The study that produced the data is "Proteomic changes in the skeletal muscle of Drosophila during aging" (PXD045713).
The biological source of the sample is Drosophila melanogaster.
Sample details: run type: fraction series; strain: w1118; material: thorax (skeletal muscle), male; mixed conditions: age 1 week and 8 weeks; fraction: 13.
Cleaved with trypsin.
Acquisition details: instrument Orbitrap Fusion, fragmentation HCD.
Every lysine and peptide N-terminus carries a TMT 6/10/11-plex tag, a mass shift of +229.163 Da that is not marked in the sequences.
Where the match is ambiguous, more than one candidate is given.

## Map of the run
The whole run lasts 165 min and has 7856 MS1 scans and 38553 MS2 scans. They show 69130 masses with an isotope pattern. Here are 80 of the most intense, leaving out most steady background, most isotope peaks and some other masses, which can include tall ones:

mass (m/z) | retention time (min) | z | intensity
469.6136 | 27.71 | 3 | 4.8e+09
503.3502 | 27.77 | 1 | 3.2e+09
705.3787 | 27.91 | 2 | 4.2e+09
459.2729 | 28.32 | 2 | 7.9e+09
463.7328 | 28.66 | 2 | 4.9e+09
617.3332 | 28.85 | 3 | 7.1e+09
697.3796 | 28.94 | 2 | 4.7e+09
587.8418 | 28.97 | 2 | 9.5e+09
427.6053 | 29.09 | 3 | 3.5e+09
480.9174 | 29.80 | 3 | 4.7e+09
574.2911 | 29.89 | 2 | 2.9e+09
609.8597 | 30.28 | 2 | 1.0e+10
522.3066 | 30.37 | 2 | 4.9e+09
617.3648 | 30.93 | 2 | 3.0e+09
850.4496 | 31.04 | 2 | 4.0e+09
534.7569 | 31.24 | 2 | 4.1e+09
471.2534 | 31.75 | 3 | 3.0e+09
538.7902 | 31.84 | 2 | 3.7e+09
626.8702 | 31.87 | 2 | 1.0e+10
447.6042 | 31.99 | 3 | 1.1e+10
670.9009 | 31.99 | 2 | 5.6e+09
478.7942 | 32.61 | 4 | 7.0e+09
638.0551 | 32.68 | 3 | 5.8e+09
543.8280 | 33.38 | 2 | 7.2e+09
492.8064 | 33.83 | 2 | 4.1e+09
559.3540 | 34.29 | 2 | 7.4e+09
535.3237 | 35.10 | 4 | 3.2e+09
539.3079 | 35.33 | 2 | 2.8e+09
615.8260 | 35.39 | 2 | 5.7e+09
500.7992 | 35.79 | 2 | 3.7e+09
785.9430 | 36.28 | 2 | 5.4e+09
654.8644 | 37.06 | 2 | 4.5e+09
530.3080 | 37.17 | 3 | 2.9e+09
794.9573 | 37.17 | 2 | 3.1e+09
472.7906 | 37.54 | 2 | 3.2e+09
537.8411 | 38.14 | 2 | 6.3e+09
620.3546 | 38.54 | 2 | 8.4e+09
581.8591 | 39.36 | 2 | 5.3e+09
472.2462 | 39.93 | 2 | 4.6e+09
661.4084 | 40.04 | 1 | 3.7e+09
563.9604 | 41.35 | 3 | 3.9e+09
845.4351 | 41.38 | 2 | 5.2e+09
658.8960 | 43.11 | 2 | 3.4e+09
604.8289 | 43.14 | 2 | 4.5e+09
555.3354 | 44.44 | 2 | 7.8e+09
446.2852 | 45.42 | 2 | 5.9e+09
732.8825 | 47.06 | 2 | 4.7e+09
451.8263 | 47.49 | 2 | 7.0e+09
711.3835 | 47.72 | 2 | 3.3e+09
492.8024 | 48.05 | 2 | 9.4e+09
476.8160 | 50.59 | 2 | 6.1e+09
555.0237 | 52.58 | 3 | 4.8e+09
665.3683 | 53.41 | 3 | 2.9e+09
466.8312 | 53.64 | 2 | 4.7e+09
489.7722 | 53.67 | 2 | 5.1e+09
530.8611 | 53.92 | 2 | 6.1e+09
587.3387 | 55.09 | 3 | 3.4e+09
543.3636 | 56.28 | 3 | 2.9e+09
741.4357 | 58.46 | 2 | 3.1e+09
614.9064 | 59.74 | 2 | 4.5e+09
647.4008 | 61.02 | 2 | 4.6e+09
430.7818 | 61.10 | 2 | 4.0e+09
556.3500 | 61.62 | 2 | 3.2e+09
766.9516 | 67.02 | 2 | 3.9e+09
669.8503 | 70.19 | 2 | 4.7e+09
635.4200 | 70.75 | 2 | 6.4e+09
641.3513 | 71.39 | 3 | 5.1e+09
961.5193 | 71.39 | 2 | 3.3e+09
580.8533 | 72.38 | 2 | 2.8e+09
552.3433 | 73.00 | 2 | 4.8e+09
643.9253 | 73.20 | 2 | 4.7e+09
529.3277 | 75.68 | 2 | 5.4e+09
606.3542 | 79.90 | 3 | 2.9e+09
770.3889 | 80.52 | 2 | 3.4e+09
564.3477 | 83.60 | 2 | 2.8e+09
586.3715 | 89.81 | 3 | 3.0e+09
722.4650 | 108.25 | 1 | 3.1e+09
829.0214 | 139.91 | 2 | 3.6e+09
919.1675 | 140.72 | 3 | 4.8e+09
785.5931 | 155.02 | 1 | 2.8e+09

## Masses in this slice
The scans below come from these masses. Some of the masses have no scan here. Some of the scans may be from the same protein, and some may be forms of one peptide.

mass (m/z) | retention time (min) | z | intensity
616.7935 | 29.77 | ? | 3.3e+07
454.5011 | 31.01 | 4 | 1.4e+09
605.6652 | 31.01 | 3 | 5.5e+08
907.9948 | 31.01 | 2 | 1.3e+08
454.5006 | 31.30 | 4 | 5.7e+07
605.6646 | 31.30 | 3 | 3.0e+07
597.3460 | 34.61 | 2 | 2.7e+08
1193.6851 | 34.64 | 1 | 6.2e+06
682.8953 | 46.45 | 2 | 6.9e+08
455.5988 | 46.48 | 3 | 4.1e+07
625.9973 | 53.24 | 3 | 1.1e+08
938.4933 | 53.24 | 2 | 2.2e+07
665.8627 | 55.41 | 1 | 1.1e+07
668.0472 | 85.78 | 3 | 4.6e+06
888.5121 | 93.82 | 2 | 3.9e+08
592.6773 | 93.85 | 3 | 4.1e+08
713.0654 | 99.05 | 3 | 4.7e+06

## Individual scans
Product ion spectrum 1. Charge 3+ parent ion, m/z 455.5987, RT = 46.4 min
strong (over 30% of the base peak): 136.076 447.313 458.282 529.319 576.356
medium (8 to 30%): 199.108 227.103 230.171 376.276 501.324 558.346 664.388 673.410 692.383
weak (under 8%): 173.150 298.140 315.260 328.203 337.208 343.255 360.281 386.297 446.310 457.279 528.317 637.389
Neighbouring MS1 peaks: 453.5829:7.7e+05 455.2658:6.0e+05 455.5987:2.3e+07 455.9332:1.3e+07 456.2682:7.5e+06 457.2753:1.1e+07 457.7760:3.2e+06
Peaks accounted for:
* 376.276 = y1 +K
* 447.313 = y2 +A
* 576.356 = y3 +E
* 673.410 = y4 +P
* 337.208 = y4++
* 343.255 = b1 +I
* 458.282 = b2 +D
* 529.319 = b3 +A
* 692.383 = b4 +Y
* 558.346 = y3-H2O
* 328.203 = y4-H2O++
* 315.260 = a1
* 501.324 = a3
* 664.388 = a4
* 199.108 = internal PE-CO
* 227.103 = internal PE
* 298.140 = internal PEA
* 136.076 = Imm-Y
* 230.171 = intact tag
Proposed peptide: IDAYPEAK
Estimated probability: 99%
Lower-ranked matches: none
Protein: Protein Obscurin (Obsc, A8DYP0)

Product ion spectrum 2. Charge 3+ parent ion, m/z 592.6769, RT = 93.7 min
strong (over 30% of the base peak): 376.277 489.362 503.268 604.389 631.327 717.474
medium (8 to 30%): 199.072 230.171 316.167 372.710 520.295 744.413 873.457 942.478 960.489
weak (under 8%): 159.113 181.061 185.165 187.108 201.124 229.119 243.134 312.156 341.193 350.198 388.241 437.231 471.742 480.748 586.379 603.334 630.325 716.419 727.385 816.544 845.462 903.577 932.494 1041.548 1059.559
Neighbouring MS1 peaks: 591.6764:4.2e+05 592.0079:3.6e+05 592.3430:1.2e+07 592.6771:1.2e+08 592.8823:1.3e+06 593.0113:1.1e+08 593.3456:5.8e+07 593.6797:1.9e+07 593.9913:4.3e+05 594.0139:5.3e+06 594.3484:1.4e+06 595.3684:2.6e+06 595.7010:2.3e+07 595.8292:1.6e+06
Peaks accounted for:
* 376.277 = y1 +K
* 489.362 = y2 +I
* 604.389 = y3 +D
* 717.474 = y4 +L
* 816.544 = y5 +V
* 903.577 = y6 +S
* 388.241 = b2 +GT
* 503.268 = b3 +D
* 631.327 = b4 +Q
* 744.413 = b5 +I
* 873.457 = b6 +E
* 960.489 = b7 +S
* 1059.559 = b8 +V
* 586.379 = y3-H2O
* 727.385 = b5-NH3
* 942.478 = b7-H2O
* 1041.548 = b8-H2O
* 603.334 = a4
* 716.419 = a5
* 845.462 = a6
* 932.494 = a7
* 159.113 = internal SV-CO
* 187.108 = internal SV
* 201.124 = internal LD-CO
* 229.119 = internal LD
* 243.134 = internal IE
* 230.171 = intact tag
Proposed peptide: GTDQIESVLDIK
Estimated probability: 99%
Lower-ranked matches: none
Protein: Protein Obscurin (Obsc, A8DYP0)

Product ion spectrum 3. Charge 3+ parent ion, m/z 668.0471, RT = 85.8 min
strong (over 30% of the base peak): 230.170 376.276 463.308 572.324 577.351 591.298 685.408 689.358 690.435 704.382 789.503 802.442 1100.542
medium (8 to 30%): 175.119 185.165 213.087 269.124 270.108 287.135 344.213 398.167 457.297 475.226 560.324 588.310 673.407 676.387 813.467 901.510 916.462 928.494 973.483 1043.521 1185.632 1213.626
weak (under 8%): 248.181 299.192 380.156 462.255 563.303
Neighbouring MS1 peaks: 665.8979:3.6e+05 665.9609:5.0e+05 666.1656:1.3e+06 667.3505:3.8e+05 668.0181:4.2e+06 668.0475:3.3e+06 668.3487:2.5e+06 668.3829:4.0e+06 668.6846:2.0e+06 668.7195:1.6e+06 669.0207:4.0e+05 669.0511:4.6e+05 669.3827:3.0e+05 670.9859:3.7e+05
Peaks accounted for:
* 376.276 = y1 +K
* 463.308 = y2 +S
* 577.351 = y3 +N
* 690.435 = y4 +L
* 789.503 = y5 +V
* 344.213 = b1 +N
* 457.297 = b2 +L
* 572.324 = b3 +D
* 685.408 = b4 +L
* 813.467 = b5 +Q
* 928.494 = b6 +D
* 1043.521 = b7 +D
* 1100.542 = b8 +G
* 1213.626 = b9 +I
* 560.324 = y3-NH3
* 673.407 = y4-NH3
* 1185.632 = a9
* 230.170 = intact tag
Proposed peptide: NLDLQDDGIVLNSK
Estimated probability: 99%
Lower-ranked matches: none
Protein: RE28271p (Dmel\CG5726, Q7JRH5)

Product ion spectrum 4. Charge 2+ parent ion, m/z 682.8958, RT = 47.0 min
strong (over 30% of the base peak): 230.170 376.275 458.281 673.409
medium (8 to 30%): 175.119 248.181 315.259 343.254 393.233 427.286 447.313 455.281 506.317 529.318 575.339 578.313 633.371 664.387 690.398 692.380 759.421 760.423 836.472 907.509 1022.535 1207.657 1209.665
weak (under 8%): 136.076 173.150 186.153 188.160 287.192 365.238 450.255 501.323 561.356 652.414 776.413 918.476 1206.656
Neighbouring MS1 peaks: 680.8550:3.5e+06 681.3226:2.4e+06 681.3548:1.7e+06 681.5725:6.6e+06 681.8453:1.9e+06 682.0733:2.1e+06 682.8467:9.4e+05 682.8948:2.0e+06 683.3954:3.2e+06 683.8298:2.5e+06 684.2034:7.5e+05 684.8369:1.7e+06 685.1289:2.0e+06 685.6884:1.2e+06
The same neutral mass as scan 1, at another charge. Shared peaks include scan 1's b1, b2, b3, b4, y1, y2 and y4.
Peaks accounted for:
* 376.275 = y1 +K
* 447.313 = y2 +A
* 673.409 = y4 +PE
* 836.472 = y5 +Y
* 907.509 = y6 +A
* 1022.535 = y7 +D
* 343.254 = b1 +I
* 458.281 = b2 +D
* 529.318 = b3 +A
* 692.380 = b4 +Y
* 918.476 = b6 +PE
* 315.259 = a1
* 501.323 = a3
* 664.387 = a4
* 136.076 = Imm-Y
* 230.170 = intact tag
Proposed peptide: IDAYPEAK
Estimated probability: 99%
Lower-ranked matches: none
Protein: Protein Obscurin (Obsc, A8DYP0)

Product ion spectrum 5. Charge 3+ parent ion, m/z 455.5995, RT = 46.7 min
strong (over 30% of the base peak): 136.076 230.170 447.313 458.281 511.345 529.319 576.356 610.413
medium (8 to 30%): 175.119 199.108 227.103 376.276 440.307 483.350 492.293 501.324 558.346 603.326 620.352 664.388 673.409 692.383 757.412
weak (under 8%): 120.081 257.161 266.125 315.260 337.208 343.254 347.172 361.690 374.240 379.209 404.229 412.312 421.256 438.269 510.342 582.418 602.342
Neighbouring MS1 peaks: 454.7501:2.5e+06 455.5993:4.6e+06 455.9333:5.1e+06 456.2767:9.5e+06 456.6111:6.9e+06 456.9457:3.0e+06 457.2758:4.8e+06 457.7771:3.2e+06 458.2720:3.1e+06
Same neutral mass as scan 4, at another charge and at about the same time. Shared peaks include scan 4's b1, b2, b3, b4, y1, y2 and y4.
Peaks accounted for:
* 376.276 = y1 +K
* 447.313 = y2 +A
* 576.356 = y3 +E
* 673.409 = y4 +P
* 337.208 = y4++
* 343.254 = b1 +I
* 458.281 = b2 +D
* 529.319 = b3 +A
* 692.383 = b4 +Y
* 558.346 = y3-H2O
* 315.260 = a1
* 501.324 = a3
* 664.388 = a4
* 199.108 = internal PE-CO
* 227.103 = internal PE
* 136.076 = Imm-Y
* 230.170 = intact tag
Proposed peptide: IDAYPEAK
Estimated probability: 99%
Lower-ranked matches: none
Protein: Protein Obscurin (Obsc, A8DYP0)

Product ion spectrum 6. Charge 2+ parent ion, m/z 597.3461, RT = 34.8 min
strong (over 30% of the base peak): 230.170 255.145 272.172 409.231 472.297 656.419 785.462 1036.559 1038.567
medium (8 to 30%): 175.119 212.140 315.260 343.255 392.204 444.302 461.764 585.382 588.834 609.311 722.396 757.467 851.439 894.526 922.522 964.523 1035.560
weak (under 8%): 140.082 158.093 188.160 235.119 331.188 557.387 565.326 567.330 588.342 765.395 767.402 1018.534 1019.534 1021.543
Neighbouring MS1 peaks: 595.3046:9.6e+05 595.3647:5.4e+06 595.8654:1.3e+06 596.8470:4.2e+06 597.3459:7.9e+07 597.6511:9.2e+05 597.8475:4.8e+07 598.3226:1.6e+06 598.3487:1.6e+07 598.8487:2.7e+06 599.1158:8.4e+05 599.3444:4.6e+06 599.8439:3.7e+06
Peaks accounted for:
* 175.119 = y1 +R
* 272.172 = y2 +P
* 409.231 = y3 +H
* 609.311 = y5 +AE
* 722.396 = y6 +I
* 851.439 = y7 +E
* 343.255 = b1 +L
* 472.297 = b2 +E
* 585.382 = b3 +I
* 656.419 = b4 +A
* 785.462 = b5 +E
* 922.522 = b6 +H
* 461.764 = b6++
* 158.093 = y1-NH3
* 255.145 = y2-NH3
* 392.204 = y3-NH3
* 315.260 = a1
* 444.302 = a2
* 557.387 = a3
* 757.467 = a5
* 894.526 = a6
* 588.342 = precursor-H2O++
* 588.834 = precursor-NH3++
* 235.119 = internal HP
* 230.170 = intact tag
Proposed peptide: LEIAEHPR
Estimated probability: 99%
Lower-ranked matches: none
Protein: Protein Obscurin (Obsc, A8DYP0)

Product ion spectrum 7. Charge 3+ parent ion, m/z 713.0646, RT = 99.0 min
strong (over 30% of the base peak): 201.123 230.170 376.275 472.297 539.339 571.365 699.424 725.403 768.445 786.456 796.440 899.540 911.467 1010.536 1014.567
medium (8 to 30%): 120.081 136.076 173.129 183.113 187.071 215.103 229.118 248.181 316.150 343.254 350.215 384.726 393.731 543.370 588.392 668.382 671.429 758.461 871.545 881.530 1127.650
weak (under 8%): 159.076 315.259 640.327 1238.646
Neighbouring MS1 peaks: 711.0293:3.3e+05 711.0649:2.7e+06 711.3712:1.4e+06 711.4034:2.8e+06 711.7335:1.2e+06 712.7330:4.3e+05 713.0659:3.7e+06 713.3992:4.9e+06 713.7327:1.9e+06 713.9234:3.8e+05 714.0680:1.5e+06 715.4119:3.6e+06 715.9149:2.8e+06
Peaks accounted for:
* 376.275 = y1 +K
* 539.339 = y2 +Y
* 668.382 = y3 +E
* 725.403 = y4 +G
* 796.440 = y5 +A
* 911.467 = y6 +D
* 1010.536 = y7 +V
* 1238.646 = y9 +DL
* 343.254 = b1 +L
* 472.297 = b2 +E
* 571.365 = b3 +V
* 699.424 = b4 +Q
* 786.456 = b5 +S
* 899.540 = b6 +L
* 1014.567 = b7 +D
* 1127.650 = b8 +L
* 768.445 = b5-H2O
* 881.530 = b6-H2O
* 315.259 = a1
* 543.370 = a3
* 671.429 = a4
* 758.461 = a5
* 871.545 = a6
* 159.076 = internal DA-CO
* 173.129 = internal SL-CO
* 183.113 = internal SL-H2O
* 187.071 = internal DA
* 201.123 = internal SL
* 215.103 = internal VD
* 229.118 = internal EV
* 316.150 = internal SLD
* 136.076 = Imm-Y
* 230.170 = intact tag
Proposed peptide: LEVQSLDLVDAGEYK
Estimated probability: 99%
Lower-ranked matches: none
Protein: Protein Obscurin (Obsc, A8DYP0)

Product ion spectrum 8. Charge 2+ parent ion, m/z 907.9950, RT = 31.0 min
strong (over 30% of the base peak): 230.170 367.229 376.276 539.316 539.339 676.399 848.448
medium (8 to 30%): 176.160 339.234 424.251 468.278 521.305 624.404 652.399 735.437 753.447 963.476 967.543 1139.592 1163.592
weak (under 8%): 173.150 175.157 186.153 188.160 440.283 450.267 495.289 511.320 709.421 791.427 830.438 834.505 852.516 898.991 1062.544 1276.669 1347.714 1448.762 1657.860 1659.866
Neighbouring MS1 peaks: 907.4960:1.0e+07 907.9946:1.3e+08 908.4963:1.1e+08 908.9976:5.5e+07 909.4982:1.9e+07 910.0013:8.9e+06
Peaks accounted for:
* 376.276 = y1 +K
* 539.339 = y2 +Y
* 676.399 = y3 +H
* 791.427 = y4 +D
* 848.448 = y5 +G
* 963.476 = y6 +D
* 1062.544 = y7 +V
* 1163.592 = y8 +T
* 1347.714 = y10 +AI
* 1448.762 = y11 +T
* 367.229 = b1 +H
* 468.278 = b2 +T
* 539.316 = b3 +A
* 652.399 = b4 +I
* 753.447 = b5 +T
* 852.516 = b6 +V
* 967.543 = b7 +D
* 1139.592 = b9 +GD
* 830.438 = y5-H2O
* 450.267 = b2-H2O
* 521.305 = b3-H2O
* 735.437 = b5-H2O
* 834.505 = b6-H2O
* 339.234 = a1
* 440.283 = a2
* 511.320 = a3
* 624.404 = a4
* 898.991 = precursor-H2O++
* 230.170 = intact tag
Proposed peptide: HTAITVDGDHYK
Estimated probability: 99%
Lower-ranked matches: none
Protein: Protein Obscurin (Obsc, A8DYP0)

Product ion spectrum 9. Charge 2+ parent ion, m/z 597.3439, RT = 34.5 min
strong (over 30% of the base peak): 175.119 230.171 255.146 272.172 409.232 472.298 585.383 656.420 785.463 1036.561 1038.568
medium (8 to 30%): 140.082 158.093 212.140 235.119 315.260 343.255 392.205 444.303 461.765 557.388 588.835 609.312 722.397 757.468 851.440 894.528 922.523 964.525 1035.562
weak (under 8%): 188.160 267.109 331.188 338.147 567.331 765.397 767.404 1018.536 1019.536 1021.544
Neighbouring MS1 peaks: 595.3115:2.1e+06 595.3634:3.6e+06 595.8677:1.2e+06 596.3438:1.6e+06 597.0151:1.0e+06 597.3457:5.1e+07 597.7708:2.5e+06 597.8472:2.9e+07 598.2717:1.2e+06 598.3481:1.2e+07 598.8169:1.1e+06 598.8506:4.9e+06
The same precursor as scan 6 and at about the same time. The peaks in common include scan 6's b6, b6++, y1, y2, y3, y5, y6 and y7.
Peaks accounted for:
* 175.119 = y1 +R
* 272.172 = y2 +P
* 409.232 = y3 +H
* 609.312 = y5 +AE
* 722.397 = y6 +I
* 851.440 = y7 +E
* 343.255 = b1 +L
* 472.298 = b2 +E
* 585.383 = b3 +I
* 656.420 = b4 +A
* 785.463 = b5 +E
* 922.523 = b6 +H
* 461.765 = b6++
* 158.093 = y1-NH3
* 255.146 = y2-NH3
* 392.205 = y3-NH3
* 315.260 = a1
* 444.303 = a2
* 557.388 = a3
* 757.468 = a5
* 894.528 = a6
* 588.835 = precursor-NH3++
* 235.119 = internal HP
* 267.109 = internal EH
* 338.147 = internal AEH
* 230.171 = intact tag
Proposed peptide: LEIAEHPR
Estimated probability: 99%
Lower-ranked matches: none
Protein: Protein Obscurin (Obsc, A8DYP0)

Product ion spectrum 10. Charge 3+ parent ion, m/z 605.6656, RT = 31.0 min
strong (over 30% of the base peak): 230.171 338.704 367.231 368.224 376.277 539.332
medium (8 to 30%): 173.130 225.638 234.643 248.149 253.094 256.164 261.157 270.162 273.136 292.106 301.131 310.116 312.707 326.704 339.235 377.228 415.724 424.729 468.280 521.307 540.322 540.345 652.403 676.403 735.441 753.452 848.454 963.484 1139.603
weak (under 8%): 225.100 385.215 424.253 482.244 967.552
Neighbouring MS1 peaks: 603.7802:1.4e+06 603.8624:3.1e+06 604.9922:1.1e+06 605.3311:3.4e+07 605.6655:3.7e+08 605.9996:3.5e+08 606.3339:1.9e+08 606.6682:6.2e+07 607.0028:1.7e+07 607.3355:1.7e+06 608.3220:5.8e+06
Same neutral mass as scan 8, at another charge and at about the same time. Shared peaks include that scan's b4, b5, b7, b9, y1, y3, y5 and y6.
Peaks accounted for:
* 376.277 = y1 +K
* 676.403 = y3 +HY
* 338.704 = y3++
* 848.454 = y5 +GD
* 424.729 = y5++
* 963.484 = y6 +D
* 482.244 = y6++
* 367.231 = b1 +H
* 468.280 = b2 +T
* 234.643 = b2++
* 270.162 = b3++ +A
* 652.403 = b4 +I
* 326.704 = b4++
* 753.452 = b5 +T
* 377.228 = b5++
* 967.552 = b7 +VD
* 1139.603 = b9 +GD
* 415.724 = y5-H2O++
* 225.638 = b2-H2O++
* 521.307 = b3-H2O
* 261.157 = b3-H2O++
* 735.441 = b5-H2O
* 368.224 = b5-H2O++
* 339.235 = a1
* 225.100 = internal DH-CO
* 253.094 = internal DH
* 273.136 = internal HY-CO
* 301.131 = internal HY
* 310.116 = internal GDH
* 230.171 = intact tag
Proposed peptide: HTAITVDGDHYK
Estimated probability: 99%
Lower-ranked matches: none
Protein: Protein Obscurin (Obsc, A8DYP0)

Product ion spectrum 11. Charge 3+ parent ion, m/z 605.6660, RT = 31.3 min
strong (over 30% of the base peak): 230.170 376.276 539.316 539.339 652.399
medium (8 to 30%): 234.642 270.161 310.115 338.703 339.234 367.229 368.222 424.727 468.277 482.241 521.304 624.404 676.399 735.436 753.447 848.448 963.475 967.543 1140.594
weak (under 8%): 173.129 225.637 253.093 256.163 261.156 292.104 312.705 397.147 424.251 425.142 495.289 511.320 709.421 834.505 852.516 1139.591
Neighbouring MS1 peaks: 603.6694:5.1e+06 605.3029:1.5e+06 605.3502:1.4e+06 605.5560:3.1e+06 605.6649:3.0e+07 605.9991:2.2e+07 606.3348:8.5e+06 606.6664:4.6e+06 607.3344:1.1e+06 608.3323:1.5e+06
Same neutral mass as scan 8, in a different charge state and at about the same time. Recurring here: that scan's b6, b7, b9, y1, y2, y3, y5 and y6.
Peaks accounted for:
* 376.276 = y1 +K
* 539.339 = y2 +Y
* 676.399 = y3 +H
* 338.703 = y3++
* 848.448 = y5 +GD
* 424.727 = y5++
* 963.475 = y6 +D
* 482.241 = y6++
* 367.229 = b1 +H
* 468.277 = b2 +T
* 234.642 = b2++
* 539.316 = b3 +A
* 270.161 = b3++
* 652.399 = b4 +I
* 753.447 = b5 +T
* 852.516 = b6 +V
* 967.543 = b7 +D
* 1139.591 = b9 +GD
* 225.637 = b2-H2O++
* 521.304 = b3-H2O
* 261.156 = b3-H2O++
* 735.436 = b5-H2O
* 368.222 = b5-H2O++
* 834.505 = b6-H2O
* 339.234 = a1
* 511.320 = a3
* 624.404 = a4
* 253.093 = internal DH
* 310.115 = internal GDH
* 425.142 = internal DGDH
* 230.170 = intact tag
* 1140.594 = b9 M+1
Proposed peptide: HTAITVDGDHYK
Estimated probability: 99%
Lower-ranked matches: none
Protein: Protein Obscurin (Obsc, A8DYP0)

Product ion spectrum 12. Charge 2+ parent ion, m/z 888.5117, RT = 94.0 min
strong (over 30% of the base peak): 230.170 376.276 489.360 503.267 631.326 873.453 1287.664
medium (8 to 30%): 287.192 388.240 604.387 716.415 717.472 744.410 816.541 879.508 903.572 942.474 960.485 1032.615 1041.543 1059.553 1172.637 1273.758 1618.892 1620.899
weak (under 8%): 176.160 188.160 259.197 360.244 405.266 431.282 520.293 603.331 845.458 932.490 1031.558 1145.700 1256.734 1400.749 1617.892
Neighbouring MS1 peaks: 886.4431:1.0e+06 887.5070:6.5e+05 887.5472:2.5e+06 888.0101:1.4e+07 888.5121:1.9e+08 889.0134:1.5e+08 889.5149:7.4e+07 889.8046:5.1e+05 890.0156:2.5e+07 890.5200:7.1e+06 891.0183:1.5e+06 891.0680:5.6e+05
Same neutral mass as scan 2, at another charge and at about the same time. The peaks in common include that scan's b7, b8, y1, y2, y3, y4, y5 and y6.
Peaks accounted for:
* 376.276 = y1 +K
* 489.360 = y2 +I
* 604.387 = y3 +D
* 717.472 = y4 +L
* 816.541 = y5 +V
* 903.572 = y6 +S
* 1032.615 = y7 +E
* 1145.700 = y8 +I
* 1273.758 = y9 +Q
* 287.192 = b1 +G
* 388.240 = b2 +T
* 503.267 = b3 +D
* 631.326 = b4 +Q
* 744.410 = b5 +I
* 873.453 = b6 +E
* 960.485 = b7 +S
* 1059.553 = b8 +V
* 1172.637 = b9 +L
* 1287.664 = b10 +D
* 1400.749 = b11 +I
* 1256.734 = y9-NH3
* 942.474 = b7-H2O
* 1041.543 = b8-H2O
* 259.197 = a1
* 360.244 = a2
* 603.331 = a4
* 716.415 = a5
* 845.458 = a6
* 932.490 = a7
* 1031.558 = a8
* 879.508 = precursor-H2O++
* 230.170 = intact tag
Proposed peptide: GTDQIESVLDIK
Estimated probability: 99%
Lower-ranked matches: none
Protein: Protein Obscurin (Obsc, A8DYP0)

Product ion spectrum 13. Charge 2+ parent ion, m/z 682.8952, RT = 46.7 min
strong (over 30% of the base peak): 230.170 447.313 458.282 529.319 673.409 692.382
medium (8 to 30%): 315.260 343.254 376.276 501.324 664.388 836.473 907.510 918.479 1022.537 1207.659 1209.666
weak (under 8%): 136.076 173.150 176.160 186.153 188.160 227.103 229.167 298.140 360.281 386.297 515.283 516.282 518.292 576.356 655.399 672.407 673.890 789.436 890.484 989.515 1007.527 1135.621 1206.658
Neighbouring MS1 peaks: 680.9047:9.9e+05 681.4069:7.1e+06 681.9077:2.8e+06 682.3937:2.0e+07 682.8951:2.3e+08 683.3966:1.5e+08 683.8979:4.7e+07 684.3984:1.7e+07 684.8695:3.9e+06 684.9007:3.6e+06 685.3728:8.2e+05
Same neutral mass as scan 5, in a different charge state and at about the same time. The peaks in common include scan 5's b1, b2, b3, b4, y1, y2, y3 and y4.
Peaks accounted for:
* 376.276 = y1 +K
* 447.313 = y2 +A
* 576.356 = y3 +E
* 673.409 = y4 +P
* 836.473 = y5 +Y
* 907.510 = y6 +A
* 1022.537 = y7 +D
* 343.254 = b1 +I
* 458.282 = b2 +D
* 529.319 = b3 +A
* 692.382 = b4 +Y
* 789.436 = b5 +P
* 918.479 = b6 +E
* 989.515 = b7 +A
* 655.399 = y4-H2O
* 890.484 = y6-NH3
* 315.260 = a1
* 501.324 = a3
* 664.388 = a4
* 673.890 = precursor-H2O++
* 227.103 = internal PE
* 298.140 = internal PEA
* 136.076 = Imm-Y
* 230.170 = intact tag
Proposed peptide: IDAYPEAK
Estimated probability: 99%
Lower-ranked matches: none
Protein: Protein Obscurin (Obsc, A8DYP0)

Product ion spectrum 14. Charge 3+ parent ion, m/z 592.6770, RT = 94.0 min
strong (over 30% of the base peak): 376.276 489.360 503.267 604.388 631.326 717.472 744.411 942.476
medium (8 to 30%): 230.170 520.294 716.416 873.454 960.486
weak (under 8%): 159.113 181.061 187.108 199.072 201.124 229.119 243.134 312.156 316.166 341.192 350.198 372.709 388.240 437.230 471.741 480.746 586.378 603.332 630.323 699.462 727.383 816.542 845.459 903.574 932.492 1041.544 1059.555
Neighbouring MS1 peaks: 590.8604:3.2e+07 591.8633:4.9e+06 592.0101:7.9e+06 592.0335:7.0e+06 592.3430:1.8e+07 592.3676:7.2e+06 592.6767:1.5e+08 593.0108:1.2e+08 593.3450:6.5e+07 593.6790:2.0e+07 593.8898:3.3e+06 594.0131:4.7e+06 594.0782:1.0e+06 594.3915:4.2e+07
The same precursor as scan 2 and at about the same time. The peaks in common include scan 2's b7, b8, y1, y2, y3, y4, y5 and y6.
Peaks accounted for:
* 376.276 = y1 +K
* 489.360 = y2 +I
* 604.388 = y3 +D
* 717.472 = y4 +L
* 816.542 = y5 +V
* 903.574 = y6 +S
* 388.240 = b2 +GT
* 503.267 = b3 +D
* 631.326 = b4 +Q
* 744.411 = b5 +I
* 873.454 = b6 +E
* 960.486 = b7 +S
* 1059.555 = b8 +V
* 586.378 = y3-H2O
* 699.462 = y4-H2O
* 727.383 = b5-NH3
* 942.476 = b7-H2O
* 1041.544 = b8-H2O
* 603.332 = a4
* 716.416 = a5
* 845.459 = a6
* 932.492 = a7
* 159.113 = internal SV-CO
* 187.108 = internal SV
* 201.124 = internal LD-CO
* 229.119 = internal LD
* 243.134 = internal IE
* 230.170 = intact tag
Proposed peptide: GTDQIESVLDIK
Estimated probability: 99%
Lower-ranked matches: none
Protein: Protein Obscurin (Obsc, A8DYP0)

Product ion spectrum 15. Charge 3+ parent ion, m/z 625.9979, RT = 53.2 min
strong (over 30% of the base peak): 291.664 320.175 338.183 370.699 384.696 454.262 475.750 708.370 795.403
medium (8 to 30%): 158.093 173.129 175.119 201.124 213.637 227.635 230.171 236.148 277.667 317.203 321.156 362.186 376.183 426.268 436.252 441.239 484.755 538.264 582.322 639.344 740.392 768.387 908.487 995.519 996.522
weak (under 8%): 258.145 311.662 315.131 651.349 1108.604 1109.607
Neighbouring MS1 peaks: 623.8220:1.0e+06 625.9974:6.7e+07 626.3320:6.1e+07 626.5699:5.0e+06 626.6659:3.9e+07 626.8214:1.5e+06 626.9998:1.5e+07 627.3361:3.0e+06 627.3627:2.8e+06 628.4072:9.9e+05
Peaks accounted for:
* 175.119 = y1 +R
* 338.183 = y2 +Y
* 538.264 = y4 +AE
* 651.349 = y5 +I
* 708.370 = y6 +G
* 795.403 = y7 +S
* 908.487 = y8 +L
* 995.519 = y9 +S
* 1108.604 = y10 +L
* 317.203 = b1 +S
* 454.262 = b2 +H
* 227.635 = b2++
* 582.322 = b3 +Q
* 291.664 = b3++
* 639.344 = b4 +G
* 320.175 = b4++
* 768.387 = b5 +E
* 384.696 = b5++
* 441.239 = b6++ +L
* 484.755 = b7++ +S
* 158.093 = y1-NH3
* 321.156 = y2-NH3
* 436.252 = b2-H2O
* 311.662 = b4-NH3++
* 376.183 = b5-NH3++
* 475.750 = b7-H2O++
* 426.268 = a2
* 740.392 = a5
* 173.129 = internal LS-CO
* 201.124 = internal LS
* 258.145 = internal LSG
* 315.131 = internal QGE
* 230.171 = intact tag
* 996.522 = y9 M+1
* 1109.607 = y10 M+1
Proposed peptide: SHQGELSLSGIAEYR
Estimated probability: 99%
Lower-ranked matches: none
Protein: Protein Obscurin (Obsc, A8DYP0)

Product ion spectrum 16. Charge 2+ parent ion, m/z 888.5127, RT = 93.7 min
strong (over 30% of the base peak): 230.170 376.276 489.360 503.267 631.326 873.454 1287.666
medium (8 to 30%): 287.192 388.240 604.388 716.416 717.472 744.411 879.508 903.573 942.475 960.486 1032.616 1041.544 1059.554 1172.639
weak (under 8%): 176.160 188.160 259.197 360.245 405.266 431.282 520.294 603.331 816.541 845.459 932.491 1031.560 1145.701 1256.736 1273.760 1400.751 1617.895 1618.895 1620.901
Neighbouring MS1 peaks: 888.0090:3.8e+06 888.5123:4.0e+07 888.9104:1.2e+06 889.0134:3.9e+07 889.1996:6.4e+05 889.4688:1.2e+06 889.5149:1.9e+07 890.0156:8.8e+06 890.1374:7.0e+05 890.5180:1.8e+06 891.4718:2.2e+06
Same neutral mass as scan 14, in a different charge state and at about the same time. Recurring here: scan 14's b7, b8, y1, y2, y3, y4, y5 and y6.
Peaks accounted for:
* 376.276 = y1 +K
* 489.360 = y2 +I
* 604.388 = y3 +D
* 717.472 = y4 +L
* 816.541 = y5 +V
* 903.573 = y6 +S
* 1032.616 = y7 +E
* 1145.701 = y8 +I
* 1273.760 = y9 +Q
* 287.192 = b1 +G
* 388.240 = b2 +T
* 503.267 = b3 +D
* 631.326 = b4 +Q
* 744.411 = b5 +I
* 873.454 = b6 +E
* 960.486 = b7 +S
* 1059.554 = b8 +V
* 1172.639 = b9 +L
* 1287.666 = b10 +D
* 1400.751 = b11 +I
* 1256.736 = y9-NH3
* 942.475 = b7-H2O
* 1041.544 = b8-H2O
* 259.197 = a1
* 360.245 = a2
* 603.331 = a4
* 716.416 = a5
* 845.459 = a6
* 932.491 = a7
* 1031.560 = a8
* 879.508 = precursor-H2O++
* 230.170 = intact tag
Proposed peptide: GTDQIESVLDIK
Estimated probability: 99%
Lower-ranked matches: none
Protein: Protein Obscurin (Obsc, A8DYP0)

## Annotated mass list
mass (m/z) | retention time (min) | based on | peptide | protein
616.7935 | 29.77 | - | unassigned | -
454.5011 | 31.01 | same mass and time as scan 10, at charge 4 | HTAITVDGDHYK | Obsc
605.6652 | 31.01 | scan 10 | HTAITVDGDHYK | Obsc
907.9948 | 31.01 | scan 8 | HTAITVDGDHYK | Obsc
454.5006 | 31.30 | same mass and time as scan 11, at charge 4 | HTAITVDGDHYK | Obsc
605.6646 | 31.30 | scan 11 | HTAITVDGDHYK | Obsc
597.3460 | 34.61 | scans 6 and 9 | LEIAEHPR | Obsc
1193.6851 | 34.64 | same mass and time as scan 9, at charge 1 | LEIAEHPR | Obsc
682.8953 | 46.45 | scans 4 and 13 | IDAYPEAK | Obsc
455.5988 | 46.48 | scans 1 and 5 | IDAYPEAK | Obsc
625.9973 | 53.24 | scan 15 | SHQGELSLSGIAEYR | Obsc
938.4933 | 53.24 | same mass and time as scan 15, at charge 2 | SHQGELSLSGIAEYR | Obsc
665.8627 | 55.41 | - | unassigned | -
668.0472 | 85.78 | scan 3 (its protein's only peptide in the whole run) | NLDLQDDGIVLNSK | RE28271p (Q7JRH5) (rests on one peptide)
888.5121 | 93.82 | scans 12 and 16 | GTDQIESVLDIK | Obsc
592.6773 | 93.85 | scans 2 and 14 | GTDQIESVLDIK | Obsc
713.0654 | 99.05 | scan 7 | LEVQSLDLVDAGEYK | Obsc

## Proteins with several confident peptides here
- Scans 1, 2, 4, 5, 6, 7, 8, 9, 10, 11, 12, 13, 14, 15 and 16: 6 peptides of Protein Obscurin (Obsc, A8DYP0). These scans cover residues 1528-1535, 1861-1887, 1898-1912, 2175-2186 and 3061-3068 of its 4218 residues.